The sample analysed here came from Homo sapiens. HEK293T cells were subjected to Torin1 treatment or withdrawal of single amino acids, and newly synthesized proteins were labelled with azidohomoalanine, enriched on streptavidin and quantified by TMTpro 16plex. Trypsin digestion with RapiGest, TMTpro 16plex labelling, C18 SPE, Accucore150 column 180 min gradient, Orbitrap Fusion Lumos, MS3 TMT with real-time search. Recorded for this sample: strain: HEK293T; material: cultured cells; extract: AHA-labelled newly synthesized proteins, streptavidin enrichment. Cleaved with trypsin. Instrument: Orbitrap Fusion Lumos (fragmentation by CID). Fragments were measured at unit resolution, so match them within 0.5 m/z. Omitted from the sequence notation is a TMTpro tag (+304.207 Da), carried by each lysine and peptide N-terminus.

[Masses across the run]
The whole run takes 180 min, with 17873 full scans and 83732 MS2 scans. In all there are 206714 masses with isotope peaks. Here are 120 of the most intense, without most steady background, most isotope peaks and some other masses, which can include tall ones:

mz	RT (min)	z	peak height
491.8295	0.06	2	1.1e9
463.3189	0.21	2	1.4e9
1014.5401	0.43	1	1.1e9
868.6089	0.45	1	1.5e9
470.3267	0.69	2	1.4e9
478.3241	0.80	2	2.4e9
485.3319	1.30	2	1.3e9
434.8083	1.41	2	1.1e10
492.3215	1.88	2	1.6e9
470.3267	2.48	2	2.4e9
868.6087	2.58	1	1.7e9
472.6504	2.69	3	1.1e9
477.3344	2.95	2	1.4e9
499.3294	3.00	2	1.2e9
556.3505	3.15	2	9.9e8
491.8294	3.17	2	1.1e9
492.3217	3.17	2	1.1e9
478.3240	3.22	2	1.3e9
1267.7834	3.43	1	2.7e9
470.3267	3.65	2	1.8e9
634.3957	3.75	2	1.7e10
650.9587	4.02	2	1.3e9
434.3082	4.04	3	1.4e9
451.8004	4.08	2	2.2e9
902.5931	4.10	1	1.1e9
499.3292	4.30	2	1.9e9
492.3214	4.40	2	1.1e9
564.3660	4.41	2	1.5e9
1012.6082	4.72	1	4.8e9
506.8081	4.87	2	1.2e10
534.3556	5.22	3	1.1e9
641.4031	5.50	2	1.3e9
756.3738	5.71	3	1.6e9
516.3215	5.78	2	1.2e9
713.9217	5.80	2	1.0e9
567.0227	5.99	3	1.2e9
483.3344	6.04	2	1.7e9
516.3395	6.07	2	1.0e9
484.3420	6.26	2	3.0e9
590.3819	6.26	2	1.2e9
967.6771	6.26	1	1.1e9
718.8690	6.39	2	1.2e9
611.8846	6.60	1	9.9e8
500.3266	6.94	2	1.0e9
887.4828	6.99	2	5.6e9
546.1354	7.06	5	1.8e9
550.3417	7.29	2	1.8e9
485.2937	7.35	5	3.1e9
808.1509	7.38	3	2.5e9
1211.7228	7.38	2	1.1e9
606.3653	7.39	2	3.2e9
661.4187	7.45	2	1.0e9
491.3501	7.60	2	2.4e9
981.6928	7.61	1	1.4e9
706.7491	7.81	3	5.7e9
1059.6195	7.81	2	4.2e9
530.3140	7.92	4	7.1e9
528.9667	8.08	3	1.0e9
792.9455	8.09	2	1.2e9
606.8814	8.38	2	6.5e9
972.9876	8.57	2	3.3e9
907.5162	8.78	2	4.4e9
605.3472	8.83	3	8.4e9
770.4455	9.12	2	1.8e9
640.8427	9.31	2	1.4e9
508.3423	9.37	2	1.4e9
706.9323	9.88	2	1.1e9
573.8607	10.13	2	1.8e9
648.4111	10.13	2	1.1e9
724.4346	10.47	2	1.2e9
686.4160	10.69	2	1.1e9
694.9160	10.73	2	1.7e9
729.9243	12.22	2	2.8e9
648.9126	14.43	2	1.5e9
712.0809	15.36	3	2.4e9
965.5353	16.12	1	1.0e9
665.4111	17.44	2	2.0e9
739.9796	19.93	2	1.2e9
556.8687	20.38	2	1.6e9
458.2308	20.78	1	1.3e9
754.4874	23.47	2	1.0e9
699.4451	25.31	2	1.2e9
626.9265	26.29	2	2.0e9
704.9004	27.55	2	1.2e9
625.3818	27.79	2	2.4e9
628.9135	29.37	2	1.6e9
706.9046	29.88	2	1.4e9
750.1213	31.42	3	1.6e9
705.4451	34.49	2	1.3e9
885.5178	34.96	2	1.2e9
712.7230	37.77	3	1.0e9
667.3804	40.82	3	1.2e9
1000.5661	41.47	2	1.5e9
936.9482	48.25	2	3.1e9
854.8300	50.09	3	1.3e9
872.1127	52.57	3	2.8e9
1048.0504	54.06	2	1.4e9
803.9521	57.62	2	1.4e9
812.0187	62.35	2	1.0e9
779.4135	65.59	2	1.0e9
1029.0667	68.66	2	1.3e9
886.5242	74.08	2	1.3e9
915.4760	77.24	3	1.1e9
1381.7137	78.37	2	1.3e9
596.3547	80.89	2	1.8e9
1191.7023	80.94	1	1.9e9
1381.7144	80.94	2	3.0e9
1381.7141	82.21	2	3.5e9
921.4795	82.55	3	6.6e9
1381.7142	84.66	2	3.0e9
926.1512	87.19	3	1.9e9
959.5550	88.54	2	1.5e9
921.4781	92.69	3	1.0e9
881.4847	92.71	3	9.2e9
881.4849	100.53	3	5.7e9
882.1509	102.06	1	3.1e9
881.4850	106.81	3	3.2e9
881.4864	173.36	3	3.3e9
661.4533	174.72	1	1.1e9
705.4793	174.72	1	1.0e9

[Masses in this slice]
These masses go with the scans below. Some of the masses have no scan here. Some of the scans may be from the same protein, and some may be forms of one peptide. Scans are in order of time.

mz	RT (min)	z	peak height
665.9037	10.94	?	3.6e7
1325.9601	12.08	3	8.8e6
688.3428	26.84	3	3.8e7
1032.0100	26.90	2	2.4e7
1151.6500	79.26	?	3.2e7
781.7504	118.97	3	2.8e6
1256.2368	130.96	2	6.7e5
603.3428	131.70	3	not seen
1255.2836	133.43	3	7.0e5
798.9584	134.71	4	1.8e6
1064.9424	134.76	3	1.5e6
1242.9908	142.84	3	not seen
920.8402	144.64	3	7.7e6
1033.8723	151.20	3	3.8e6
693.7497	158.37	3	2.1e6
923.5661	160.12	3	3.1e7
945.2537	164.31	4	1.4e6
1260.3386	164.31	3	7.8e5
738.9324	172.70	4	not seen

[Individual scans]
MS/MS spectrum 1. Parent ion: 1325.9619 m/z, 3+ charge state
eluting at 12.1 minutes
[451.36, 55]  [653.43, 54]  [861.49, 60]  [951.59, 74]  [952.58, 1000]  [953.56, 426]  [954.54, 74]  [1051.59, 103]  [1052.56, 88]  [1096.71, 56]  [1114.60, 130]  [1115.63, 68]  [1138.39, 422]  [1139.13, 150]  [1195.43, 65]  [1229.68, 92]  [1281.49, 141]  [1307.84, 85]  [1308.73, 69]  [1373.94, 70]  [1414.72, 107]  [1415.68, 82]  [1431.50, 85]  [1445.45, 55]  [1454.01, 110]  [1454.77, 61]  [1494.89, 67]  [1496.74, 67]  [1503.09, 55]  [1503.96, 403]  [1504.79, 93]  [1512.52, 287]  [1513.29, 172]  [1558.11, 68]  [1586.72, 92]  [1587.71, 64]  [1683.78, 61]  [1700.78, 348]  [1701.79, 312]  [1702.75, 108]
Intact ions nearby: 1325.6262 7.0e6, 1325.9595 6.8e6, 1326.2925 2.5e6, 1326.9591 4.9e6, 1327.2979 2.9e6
Peak assignments: 451.36 = y1, 653.43 = y3, 952.58 = y6, 1051.59 = y7, 1496.74 = y12, 1138.39 = y20^2, 1195.43 = y21^2, 1281.49 = y23^2, 1373.94 = y25^2, 1431.50 = y26^2, 861.49 = b5, 1114.60 = b8, 1229.68 = b9, 1414.72 = b11, 1586.72 = b13, 1700.78 = b14, 1512.52 = b28^2, 1096.71 = b8-H2O, 1683.78 = b14-NH3, 1454.01 = b27-H2O^2, 1503.09 = b28-H2O^2, 953.56 = y6 iso1, 1115.63 = b8 iso1, 1415.68 = b11 iso1, 1587.71 = b13 iso1, 1701.79 = b14 iso1
Ranking:
1. NAEQNGPVDGQGDNPGPQAAEQGTDTAVPSDSDK with an M+1 precursor - doubtful
2. NAEQNGPVDGQGDNPGPQAAEQ[Deamidated]GTDTAVPSDSDK - doubtful
3. NAEQNGPVDGQGDN[Deamidated]PGPQAAEQGTDTAVPSDSDK - doubtful
4. NAEQNGPVDGQGDNPGPQ[Deamidated]AAEQGTDTAVPSDSDK - doubtful

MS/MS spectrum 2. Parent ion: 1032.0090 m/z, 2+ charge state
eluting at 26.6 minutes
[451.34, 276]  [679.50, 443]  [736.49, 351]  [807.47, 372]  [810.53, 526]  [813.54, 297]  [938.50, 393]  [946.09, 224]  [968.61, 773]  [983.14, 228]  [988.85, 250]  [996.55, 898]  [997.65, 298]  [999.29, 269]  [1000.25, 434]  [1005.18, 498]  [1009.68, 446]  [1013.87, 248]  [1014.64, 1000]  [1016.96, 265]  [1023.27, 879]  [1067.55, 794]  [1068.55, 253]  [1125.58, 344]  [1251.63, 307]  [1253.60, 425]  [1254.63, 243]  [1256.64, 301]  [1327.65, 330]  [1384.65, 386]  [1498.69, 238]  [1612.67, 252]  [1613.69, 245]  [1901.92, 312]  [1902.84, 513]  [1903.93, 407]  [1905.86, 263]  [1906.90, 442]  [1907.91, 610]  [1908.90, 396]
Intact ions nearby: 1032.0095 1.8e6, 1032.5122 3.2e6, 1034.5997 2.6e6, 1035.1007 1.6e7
Peak assignments: 451.34 = y1, 679.50 = y3, 810.53 = y4, 996.55 = y5, 1125.58 = y6, 1256.64 = y7, 1327.65 = y8, 736.49 = b4, 807.47 = b5, 938.50 = b6, 1067.55 = b7, 1253.60 = b8, 1384.65 = b9, 1498.69 = b10, 1612.67 = b11, 1023.27 = p-H2O^2, 997.65 = y5 iso1, 1068.55 = b7 iso1, 1254.63 = b8 iso1, 1613.69 = b11 iso1
Ranking:
1. STNEAMEWMNNK - confident

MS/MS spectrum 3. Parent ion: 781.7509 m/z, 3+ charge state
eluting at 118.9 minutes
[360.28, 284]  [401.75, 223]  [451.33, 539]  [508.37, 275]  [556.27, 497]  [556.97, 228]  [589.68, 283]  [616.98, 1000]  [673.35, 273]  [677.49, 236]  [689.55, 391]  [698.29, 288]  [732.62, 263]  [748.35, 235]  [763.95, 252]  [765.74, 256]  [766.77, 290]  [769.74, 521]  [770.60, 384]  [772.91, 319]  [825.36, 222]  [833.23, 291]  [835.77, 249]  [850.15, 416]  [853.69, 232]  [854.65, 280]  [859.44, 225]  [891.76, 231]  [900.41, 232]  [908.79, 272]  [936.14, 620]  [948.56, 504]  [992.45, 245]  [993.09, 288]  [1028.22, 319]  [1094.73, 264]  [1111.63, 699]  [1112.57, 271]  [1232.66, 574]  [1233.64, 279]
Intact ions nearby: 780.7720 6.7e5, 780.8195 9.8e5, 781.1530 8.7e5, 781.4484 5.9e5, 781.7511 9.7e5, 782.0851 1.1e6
Peak assignments: 360.28 = y3, 673.35 = y6, 1232.66 = y11, 616.98 = y11^2, 689.55 = b4, 948.56 = b6, 1111.63 = b7, 900.41 = b13^2, 936.14 = b14^2, 992.45 = b15^2, 1028.22 = b16^2, 891.76 = b13-H2O^2, 698.29 = y12^2 or b10^2, 1112.57 = b7 iso1, 1233.64 = y11 iso1
Ranking:
1. LGLTMQYPEGYLEALANR - fairly confident

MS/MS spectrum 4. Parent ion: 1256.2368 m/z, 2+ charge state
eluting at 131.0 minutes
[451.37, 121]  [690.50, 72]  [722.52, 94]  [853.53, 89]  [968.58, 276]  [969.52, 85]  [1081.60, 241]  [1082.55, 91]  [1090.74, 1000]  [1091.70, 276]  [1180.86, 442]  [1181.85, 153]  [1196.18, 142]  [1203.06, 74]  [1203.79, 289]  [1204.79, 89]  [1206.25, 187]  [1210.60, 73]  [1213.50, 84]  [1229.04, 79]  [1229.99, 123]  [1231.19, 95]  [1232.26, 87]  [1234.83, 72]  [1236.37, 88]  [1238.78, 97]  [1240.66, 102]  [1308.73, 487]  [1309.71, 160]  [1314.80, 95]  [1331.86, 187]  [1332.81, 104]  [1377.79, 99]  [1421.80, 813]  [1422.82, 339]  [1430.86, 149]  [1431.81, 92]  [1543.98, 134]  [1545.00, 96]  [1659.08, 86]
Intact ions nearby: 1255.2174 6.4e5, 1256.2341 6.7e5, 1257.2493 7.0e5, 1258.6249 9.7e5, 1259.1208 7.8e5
Peak assignments: 451.37 = y1, 722.52 = y4, 1090.74 = y8, 1203.79 = y9, 1331.86 = y10, 1430.86 = y11, 1543.98 = y12, 1659.08 = y13, 690.50 = b4, 853.53 = b5, 968.58 = b6, 1081.60 = b7, 1180.86 = b8, 1308.73 = b9, 1421.80 = b10, 1314.80 = y10-NH3, 969.52 = b6 iso1, 1082.55 = b7 iso1, 1091.70 = y8 iso1, 1181.85 = b8 iso1, 1204.79 = y9 iso1, 1309.71 = b9 iso1, 1332.81 = y10 iso1, 1422.82 = b10 iso1, 1431.81 = y11 iso1, 1545.00 = y12 iso1
Ranking:
1. SNLAYDIVQLPTGLTGIK - confident

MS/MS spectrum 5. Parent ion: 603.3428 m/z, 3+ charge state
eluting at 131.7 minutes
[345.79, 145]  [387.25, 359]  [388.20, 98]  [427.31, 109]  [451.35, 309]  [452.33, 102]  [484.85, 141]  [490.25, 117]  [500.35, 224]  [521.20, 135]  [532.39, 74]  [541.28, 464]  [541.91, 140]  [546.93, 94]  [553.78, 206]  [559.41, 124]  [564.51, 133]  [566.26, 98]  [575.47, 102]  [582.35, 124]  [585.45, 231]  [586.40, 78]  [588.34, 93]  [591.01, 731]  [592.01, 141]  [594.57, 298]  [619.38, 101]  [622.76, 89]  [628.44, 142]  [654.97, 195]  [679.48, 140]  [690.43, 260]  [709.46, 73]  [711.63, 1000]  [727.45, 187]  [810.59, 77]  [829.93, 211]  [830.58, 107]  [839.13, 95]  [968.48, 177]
Against scan 4, this peptide measures about 703.45 Da lighter. Recurring here: scan 4's b4 and b6. Moved by the same mass: scan 4's y8 to 387.25 (y4 here), y9 to 500.35 (y5 here), y10 to 628.44 (y6 here), y11 to 727.45 (y7 here).
Peak assignments: 387.25 = y4, 500.35 = y5, 628.44 = y6, 727.45 = y7, 619.38 = b3, 690.43 = b4, 968.48 = b6, 541.28 = b7^2, 591.01 = b8^2, 654.97 = b9^2, 711.63 = b10^2, 810.59 = b12^2, 839.13 = b13^2, 709.46 = y7-H2O, 532.39 = b7-H2O^2, 388.20 = y4 iso1
Ranking:
1. SNLAYDIVQLPTGL - confident

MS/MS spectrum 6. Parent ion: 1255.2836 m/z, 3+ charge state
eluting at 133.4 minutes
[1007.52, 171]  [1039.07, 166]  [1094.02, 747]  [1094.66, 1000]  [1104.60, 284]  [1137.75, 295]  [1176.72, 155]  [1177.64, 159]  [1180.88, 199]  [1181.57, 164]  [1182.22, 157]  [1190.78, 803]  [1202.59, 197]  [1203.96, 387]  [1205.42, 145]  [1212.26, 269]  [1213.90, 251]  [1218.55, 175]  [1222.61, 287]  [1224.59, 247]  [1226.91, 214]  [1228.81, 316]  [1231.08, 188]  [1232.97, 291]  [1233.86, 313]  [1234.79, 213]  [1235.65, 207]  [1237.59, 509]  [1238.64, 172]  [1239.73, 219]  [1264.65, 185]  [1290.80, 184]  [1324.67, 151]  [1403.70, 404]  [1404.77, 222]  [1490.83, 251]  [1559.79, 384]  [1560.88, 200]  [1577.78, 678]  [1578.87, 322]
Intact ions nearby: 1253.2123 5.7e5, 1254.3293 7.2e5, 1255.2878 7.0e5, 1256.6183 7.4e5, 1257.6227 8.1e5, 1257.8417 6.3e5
Peak assignments: 1007.52 = y8, 1177.64 = y10, 1264.65 = y11, 1094.02 = y19^2, 1137.75 = y20^2, 1237.59 = y22^2, 1104.60 = b7, 1290.80 = b8, 1403.70 = b9, 1490.83 = b10, 1577.78 = b11, 1559.79 = b11-H2O, 1404.77 = b9 iso1, 1560.88 = b11-H2O iso1, 1578.87 = b11 iso1
Ranking:
1. AQQTELEWISSPPNGWEEISGLDENYTPIR - fairly confident

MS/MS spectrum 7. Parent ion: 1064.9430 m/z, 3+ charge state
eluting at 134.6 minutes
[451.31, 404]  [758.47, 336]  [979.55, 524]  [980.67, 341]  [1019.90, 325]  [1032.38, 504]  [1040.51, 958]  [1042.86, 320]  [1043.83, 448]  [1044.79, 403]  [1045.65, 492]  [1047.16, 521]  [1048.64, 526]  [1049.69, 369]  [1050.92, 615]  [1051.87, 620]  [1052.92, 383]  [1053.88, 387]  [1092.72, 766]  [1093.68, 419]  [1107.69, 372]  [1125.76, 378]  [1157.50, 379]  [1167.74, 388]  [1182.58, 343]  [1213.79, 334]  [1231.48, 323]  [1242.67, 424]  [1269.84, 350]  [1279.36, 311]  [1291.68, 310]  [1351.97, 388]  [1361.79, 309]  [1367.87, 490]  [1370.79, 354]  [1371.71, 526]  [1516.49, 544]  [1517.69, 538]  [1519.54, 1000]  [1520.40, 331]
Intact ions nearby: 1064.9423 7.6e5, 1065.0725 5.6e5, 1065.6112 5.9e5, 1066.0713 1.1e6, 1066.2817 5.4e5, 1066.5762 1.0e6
Peak assignments: 451.31 = y1, 1125.76 = y4, 1050.92 = y12^2, 1157.50 = y14^2, 979.55 = b6, 1092.72 = b7, 1371.71 = b18^2, 1107.69 = y13^2 or y4-H2O, 980.67 = b6 iso1, 1093.68 = b7 iso1
Ranking:
1. VISEFVIPSVYWVEDQNKK - fairly confident

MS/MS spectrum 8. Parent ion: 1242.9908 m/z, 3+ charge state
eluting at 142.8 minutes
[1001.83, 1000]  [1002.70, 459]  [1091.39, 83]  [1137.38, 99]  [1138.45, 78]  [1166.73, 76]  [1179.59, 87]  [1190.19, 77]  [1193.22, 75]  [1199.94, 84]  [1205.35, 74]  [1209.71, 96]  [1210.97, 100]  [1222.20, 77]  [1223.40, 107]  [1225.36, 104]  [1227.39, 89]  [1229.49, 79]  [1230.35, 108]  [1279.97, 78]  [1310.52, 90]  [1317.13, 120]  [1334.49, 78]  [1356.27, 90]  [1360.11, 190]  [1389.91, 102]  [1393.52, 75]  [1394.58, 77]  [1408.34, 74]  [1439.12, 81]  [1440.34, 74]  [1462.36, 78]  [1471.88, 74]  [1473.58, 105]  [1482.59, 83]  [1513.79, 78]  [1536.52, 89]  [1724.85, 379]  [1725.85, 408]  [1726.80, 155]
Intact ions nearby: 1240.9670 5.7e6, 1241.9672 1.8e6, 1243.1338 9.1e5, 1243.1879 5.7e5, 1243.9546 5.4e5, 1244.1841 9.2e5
Peak assignments: 1001.83 = y16^2, 1222.20 = y20^2, 1724.85 = b13, 1725.85 = b13 iso1
Ranking:
1. AIQPDAGYYNDLVPPIGMLNNPMNAVTTK with an M+1 precursor - doubtful

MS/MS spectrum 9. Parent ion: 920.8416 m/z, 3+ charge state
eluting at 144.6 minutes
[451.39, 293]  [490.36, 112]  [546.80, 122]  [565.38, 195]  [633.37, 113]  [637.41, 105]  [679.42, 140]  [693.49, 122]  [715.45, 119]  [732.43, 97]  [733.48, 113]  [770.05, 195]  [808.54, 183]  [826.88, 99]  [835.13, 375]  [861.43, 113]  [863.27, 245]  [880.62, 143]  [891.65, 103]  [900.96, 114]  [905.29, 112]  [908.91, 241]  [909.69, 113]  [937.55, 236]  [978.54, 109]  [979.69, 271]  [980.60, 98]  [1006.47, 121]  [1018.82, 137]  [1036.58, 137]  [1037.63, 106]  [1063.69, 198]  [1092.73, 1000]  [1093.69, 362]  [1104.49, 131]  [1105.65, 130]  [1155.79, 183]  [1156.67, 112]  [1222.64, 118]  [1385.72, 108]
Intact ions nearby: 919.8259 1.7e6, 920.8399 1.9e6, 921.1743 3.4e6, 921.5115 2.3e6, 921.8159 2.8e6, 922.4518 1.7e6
Compared with scan 7, the neutral mass is about 432.30 Da lighter. Recurring here: scan 7's b6, b7 and y1. Moved by the same mass, divided by the ion's charge: scan 7's b18^2 to 1155.79 (b17^2 here), y4 to 693.49 (y3 here), y12^2 to 835.13 (y11^2 here).
Peak assignments: 451.39 = y1, 565.38 = y2, 693.49 = y3, 808.54 = y4, 937.55 = y5, 1036.58 = y6, 1222.64 = y7, 1385.72 = y8, 835.13 = y11^2, 891.65 = y12^2, 733.48 = b4, 880.62 = b5, 979.69 = b6, 1092.73 = b7, 770.05 = b11^2, 863.27 = b12^2, 1155.79 = b17^2, 715.45 = b4-H2O, 679.42 = b10-H2O^2, 980.60 = b6 iso1, 1037.63 = y6 iso1, 1093.69 = b7 iso1
Ranking:
1. VISEFVIPSVYWVEDQNK - confident

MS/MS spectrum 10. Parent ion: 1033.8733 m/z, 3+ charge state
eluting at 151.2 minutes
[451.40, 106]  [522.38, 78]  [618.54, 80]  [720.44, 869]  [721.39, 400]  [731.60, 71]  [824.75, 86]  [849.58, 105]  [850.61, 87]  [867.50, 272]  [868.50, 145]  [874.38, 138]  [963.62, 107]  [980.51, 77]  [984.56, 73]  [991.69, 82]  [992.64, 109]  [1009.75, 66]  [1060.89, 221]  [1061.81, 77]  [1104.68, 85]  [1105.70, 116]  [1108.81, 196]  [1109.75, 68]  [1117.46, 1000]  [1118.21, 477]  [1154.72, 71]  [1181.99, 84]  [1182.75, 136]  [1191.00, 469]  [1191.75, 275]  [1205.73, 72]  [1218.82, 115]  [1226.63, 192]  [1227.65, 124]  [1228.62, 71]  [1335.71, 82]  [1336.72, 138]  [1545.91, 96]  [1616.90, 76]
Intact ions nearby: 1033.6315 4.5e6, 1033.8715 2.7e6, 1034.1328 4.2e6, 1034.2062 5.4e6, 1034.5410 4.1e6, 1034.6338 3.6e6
Peak assignments: 720.44 = y7, 867.50 = y8, 980.51 = y9, 1335.71 = y12, 984.56 = b6, 1226.63 = b8, 1060.89 = b16^2, 1117.46 = b17^2, 1191.00 = b18^2, 849.58 = y8-H2O, 963.62 = y9-NH3, 1205.73 = y11-NH3, 992.64 = y18-H2O^2, 824.75 = b12-H2O^2, 874.38 = b13-H2O^2, 1181.99 = b18-H2O^2, 721.39 = y7 iso1, 1227.65 = b8 iso1
Ranking:
1. SYAMQVNQPLQTVLNQLFPGYGNGR - fairly confident

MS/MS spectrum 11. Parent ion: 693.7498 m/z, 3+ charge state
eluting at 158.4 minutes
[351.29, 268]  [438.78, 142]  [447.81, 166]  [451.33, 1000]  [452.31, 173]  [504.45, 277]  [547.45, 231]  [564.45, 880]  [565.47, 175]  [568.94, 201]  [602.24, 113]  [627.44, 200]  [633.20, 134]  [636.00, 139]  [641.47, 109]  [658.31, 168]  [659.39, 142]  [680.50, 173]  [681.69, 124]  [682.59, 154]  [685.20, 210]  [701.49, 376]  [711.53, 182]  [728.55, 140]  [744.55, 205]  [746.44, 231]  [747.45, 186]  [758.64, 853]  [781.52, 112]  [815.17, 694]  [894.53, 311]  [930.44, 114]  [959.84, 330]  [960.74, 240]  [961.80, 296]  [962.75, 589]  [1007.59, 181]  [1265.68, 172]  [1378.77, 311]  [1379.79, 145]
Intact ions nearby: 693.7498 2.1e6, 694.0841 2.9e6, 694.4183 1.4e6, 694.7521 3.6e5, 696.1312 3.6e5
Peak assignments: 451.33 = y1, 564.45 = y2, 701.49 = y3, 351.29 = y3^2, 680.50 = b3, 781.52 = b4, 894.53 = b5, 447.81 = b5^2, 1007.59 = b6, 504.45 = b6^2, 568.94 = b7^2, 1265.68 = b8, 633.20 = b8^2, 1378.77 = b9, 758.64 = b10^2, 815.17 = b11^2, 547.45 = y2-NH3 or b2-H2O, 1379.79 = b9 iso1
Ranking:
1. FLDTLLEELHLK - confident

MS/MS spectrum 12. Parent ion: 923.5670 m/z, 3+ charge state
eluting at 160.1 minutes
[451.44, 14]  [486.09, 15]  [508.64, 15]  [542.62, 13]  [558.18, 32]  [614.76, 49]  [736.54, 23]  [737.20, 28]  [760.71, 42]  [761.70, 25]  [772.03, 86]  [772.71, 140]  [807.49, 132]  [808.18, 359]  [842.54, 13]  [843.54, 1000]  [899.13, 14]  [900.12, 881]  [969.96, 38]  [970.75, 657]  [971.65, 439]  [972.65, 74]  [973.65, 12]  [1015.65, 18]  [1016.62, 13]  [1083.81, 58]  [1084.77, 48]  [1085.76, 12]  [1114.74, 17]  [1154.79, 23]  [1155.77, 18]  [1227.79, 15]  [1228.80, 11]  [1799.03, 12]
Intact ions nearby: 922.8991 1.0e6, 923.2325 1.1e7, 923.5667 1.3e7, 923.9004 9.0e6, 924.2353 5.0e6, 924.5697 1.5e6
Peak assignments: 807.49 = b5^2
Ranking:
1. KKWEQALQAHNAK - leaning

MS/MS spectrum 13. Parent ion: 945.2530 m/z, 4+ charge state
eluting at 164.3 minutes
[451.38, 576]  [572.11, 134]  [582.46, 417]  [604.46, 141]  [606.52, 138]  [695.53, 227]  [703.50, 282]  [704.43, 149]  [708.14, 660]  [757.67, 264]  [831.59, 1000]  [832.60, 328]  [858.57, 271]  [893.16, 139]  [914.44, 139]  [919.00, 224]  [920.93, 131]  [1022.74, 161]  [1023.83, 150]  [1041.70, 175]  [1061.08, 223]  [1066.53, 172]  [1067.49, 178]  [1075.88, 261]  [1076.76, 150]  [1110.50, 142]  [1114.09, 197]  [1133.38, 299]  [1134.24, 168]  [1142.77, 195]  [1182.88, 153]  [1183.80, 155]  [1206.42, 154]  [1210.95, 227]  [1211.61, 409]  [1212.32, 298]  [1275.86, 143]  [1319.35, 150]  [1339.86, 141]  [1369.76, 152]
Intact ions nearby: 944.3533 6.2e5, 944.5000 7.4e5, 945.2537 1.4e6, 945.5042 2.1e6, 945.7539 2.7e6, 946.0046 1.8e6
Peak assignments: 451.38 = y1, 582.46 = y2, 695.53 = y3, 858.57 = y4, 1075.88 = y16^2, 1133.38 = y17^2, 1182.88 = y18^2, 1211.61 = y19^2, 604.46 = b3, 703.50 = b4, 831.59 = b5, 1041.70 = b7, 1142.77 = b8, 572.11 = b8^2, 708.14 = b11^2, 757.67 = b12^2, 893.16 = b15^2, 1114.09 = b19^2, 1339.86 = b10-H2O, 704.43 = b4 iso1, 832.60 = b5 iso1
Ranking:
1. DALVQPLTSQGVDGVQDVVALMDTYYLMK - fairly confident

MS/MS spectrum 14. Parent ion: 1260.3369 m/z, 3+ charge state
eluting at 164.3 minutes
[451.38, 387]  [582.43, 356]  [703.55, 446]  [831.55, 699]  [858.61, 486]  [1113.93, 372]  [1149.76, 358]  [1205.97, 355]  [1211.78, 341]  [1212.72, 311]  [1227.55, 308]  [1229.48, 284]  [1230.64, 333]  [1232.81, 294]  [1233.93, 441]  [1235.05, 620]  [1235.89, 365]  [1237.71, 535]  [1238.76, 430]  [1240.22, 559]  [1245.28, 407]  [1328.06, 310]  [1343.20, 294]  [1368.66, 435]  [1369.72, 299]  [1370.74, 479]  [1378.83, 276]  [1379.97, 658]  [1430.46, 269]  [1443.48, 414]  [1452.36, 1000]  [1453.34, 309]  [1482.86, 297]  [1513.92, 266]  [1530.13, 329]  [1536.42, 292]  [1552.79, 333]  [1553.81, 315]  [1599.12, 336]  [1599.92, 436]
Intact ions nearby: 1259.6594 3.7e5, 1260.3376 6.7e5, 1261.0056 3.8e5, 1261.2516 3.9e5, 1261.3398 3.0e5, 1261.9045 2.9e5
Peak assignments: 451.38 = y1, 582.43 = y2, 858.61 = y4, 1237.71 = y7, 1368.66 = y8, 1552.79 = y10, 1211.78 = y19^2, 703.55 = b4, 831.55 = b5, 1513.92 = b12, 1149.76 = b20^2, 1379.97 = b24^2, 1370.74 = b24-H2O^2, 1452.36 = b25-H2O^2, 1238.76 = y7 iso1, 1553.81 = y10 iso1
Ranking:
1. DALVQPLTSQGVDGVQ[Deamidated]DVVALMDTYYLMK - tentative
2. DALVQPLTSQGVDGVQDVVALMDTYYLMK with an M+1 precursor - doubtful
3. DALVQPLTSQ[Deamidated]GVDGVQDVVALMDTYYLMK - doubtful
Deamidation and a 13C precursor both add about 1 Da.

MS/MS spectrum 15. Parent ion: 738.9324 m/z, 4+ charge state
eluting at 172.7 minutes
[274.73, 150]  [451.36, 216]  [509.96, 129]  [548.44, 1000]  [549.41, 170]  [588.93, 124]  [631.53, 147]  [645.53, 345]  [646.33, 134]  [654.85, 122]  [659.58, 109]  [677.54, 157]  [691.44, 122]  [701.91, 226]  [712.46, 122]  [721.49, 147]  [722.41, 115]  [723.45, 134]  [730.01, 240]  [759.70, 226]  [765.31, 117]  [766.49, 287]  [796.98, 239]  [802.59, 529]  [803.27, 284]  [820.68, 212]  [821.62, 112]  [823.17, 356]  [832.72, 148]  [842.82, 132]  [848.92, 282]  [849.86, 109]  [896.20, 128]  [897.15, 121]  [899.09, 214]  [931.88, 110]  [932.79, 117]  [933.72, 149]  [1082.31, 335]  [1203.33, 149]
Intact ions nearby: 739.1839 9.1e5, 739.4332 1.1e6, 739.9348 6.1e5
Peak assignments: 451.36 = y1, 548.44 = y2, 274.73 = y2^2, 677.54 = y3, 832.72 = y12^2, 645.53 = b10^2, 701.91 = b11^2, 766.49 = b12^2, 823.17 = b13^2, 1082.31 = b18^2, 1203.33 = b20^2, 549.41 = y2 iso1
Ranking:
1. FVAAGGLQQLLEIFNSGILEPK - tentative

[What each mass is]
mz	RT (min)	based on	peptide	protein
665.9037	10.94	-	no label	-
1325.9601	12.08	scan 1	NAEQNGPVDGQGDNPGPQAAEQGTDTAVPSDSDK with an M+1 precursor (only a guess)	HSPA4, if the peptide is right
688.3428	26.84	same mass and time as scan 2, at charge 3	STNEAMEWMNNK	HSPA4
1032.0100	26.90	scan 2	STNEAMEWMNNK	HSPA4
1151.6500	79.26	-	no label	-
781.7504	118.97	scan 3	LGLTMQYPEGYLEALANR	UHRF1
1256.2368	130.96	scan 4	SNLAYDIVQLPTGLTGIK	HSPA4
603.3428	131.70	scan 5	SNLAYDIVQLPTGL	HSPA4
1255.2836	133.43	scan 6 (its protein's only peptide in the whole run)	AQQTELEWISSPPNGWEEISGLDENYTPIR	EPHA7 (rests on one peptide)
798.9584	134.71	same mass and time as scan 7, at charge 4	VISEFVIPSVYWVEDQNKK	MKRN2
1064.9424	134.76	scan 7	VISEFVIPSVYWVEDQNKK	MKRN2
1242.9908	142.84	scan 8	AIQPDAGYYNDLVPPIGMLNNPMNAVTTK with an M+1 precursor (only a guess)	WDR33, if the peptide is right
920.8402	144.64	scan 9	VISEFVIPSVYWVEDQNK	MKRN2
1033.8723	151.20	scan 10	SYAMQVNQPLQTVLNQLFPGYGNGR	UHRF1
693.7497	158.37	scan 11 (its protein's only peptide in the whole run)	FLDTLLEELHLK	RPAP2 (rests on one peptide)
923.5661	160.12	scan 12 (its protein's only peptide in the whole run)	KKWEQALQAHNAK (uncertain)	DRC1, if the peptide is right (rests on one peptide)
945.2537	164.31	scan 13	DALVQPLTSQGVDGVQDVVALMDTYYLMK	RFC1
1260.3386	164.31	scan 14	DALVQPLTSQGVDGVQ[Deamidated]DVVALMDTYYLMK (uncertain)	RFC1
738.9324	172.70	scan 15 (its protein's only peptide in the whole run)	FVAAGGLQQLLEIFNSGILEPK (uncertain)	USP34, if the peptide is right (rests on one peptide)

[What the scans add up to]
- Scans 2, 4 and 5: 3 peptides of Heat shock 70 kDa protein 4 (HSPA4, P34932). These scans cover residues 85-102 and 737-748 of its 840 residues. Scan 1 may belong here too.
- Scans 3 and 10: 2 peptides of E3 ubiquitin-protein ligase UHRF1 (UHRF1, Q96T88). These scans cover residues 601-618 and 769-793 of its 793 residues.
- Scans 7 and 9: 2 peptides of E3 ubiquitin-protein ligase makorin-2 (MKRN2, Q9H000). These scans cover residues 293-311 of its 416 residues.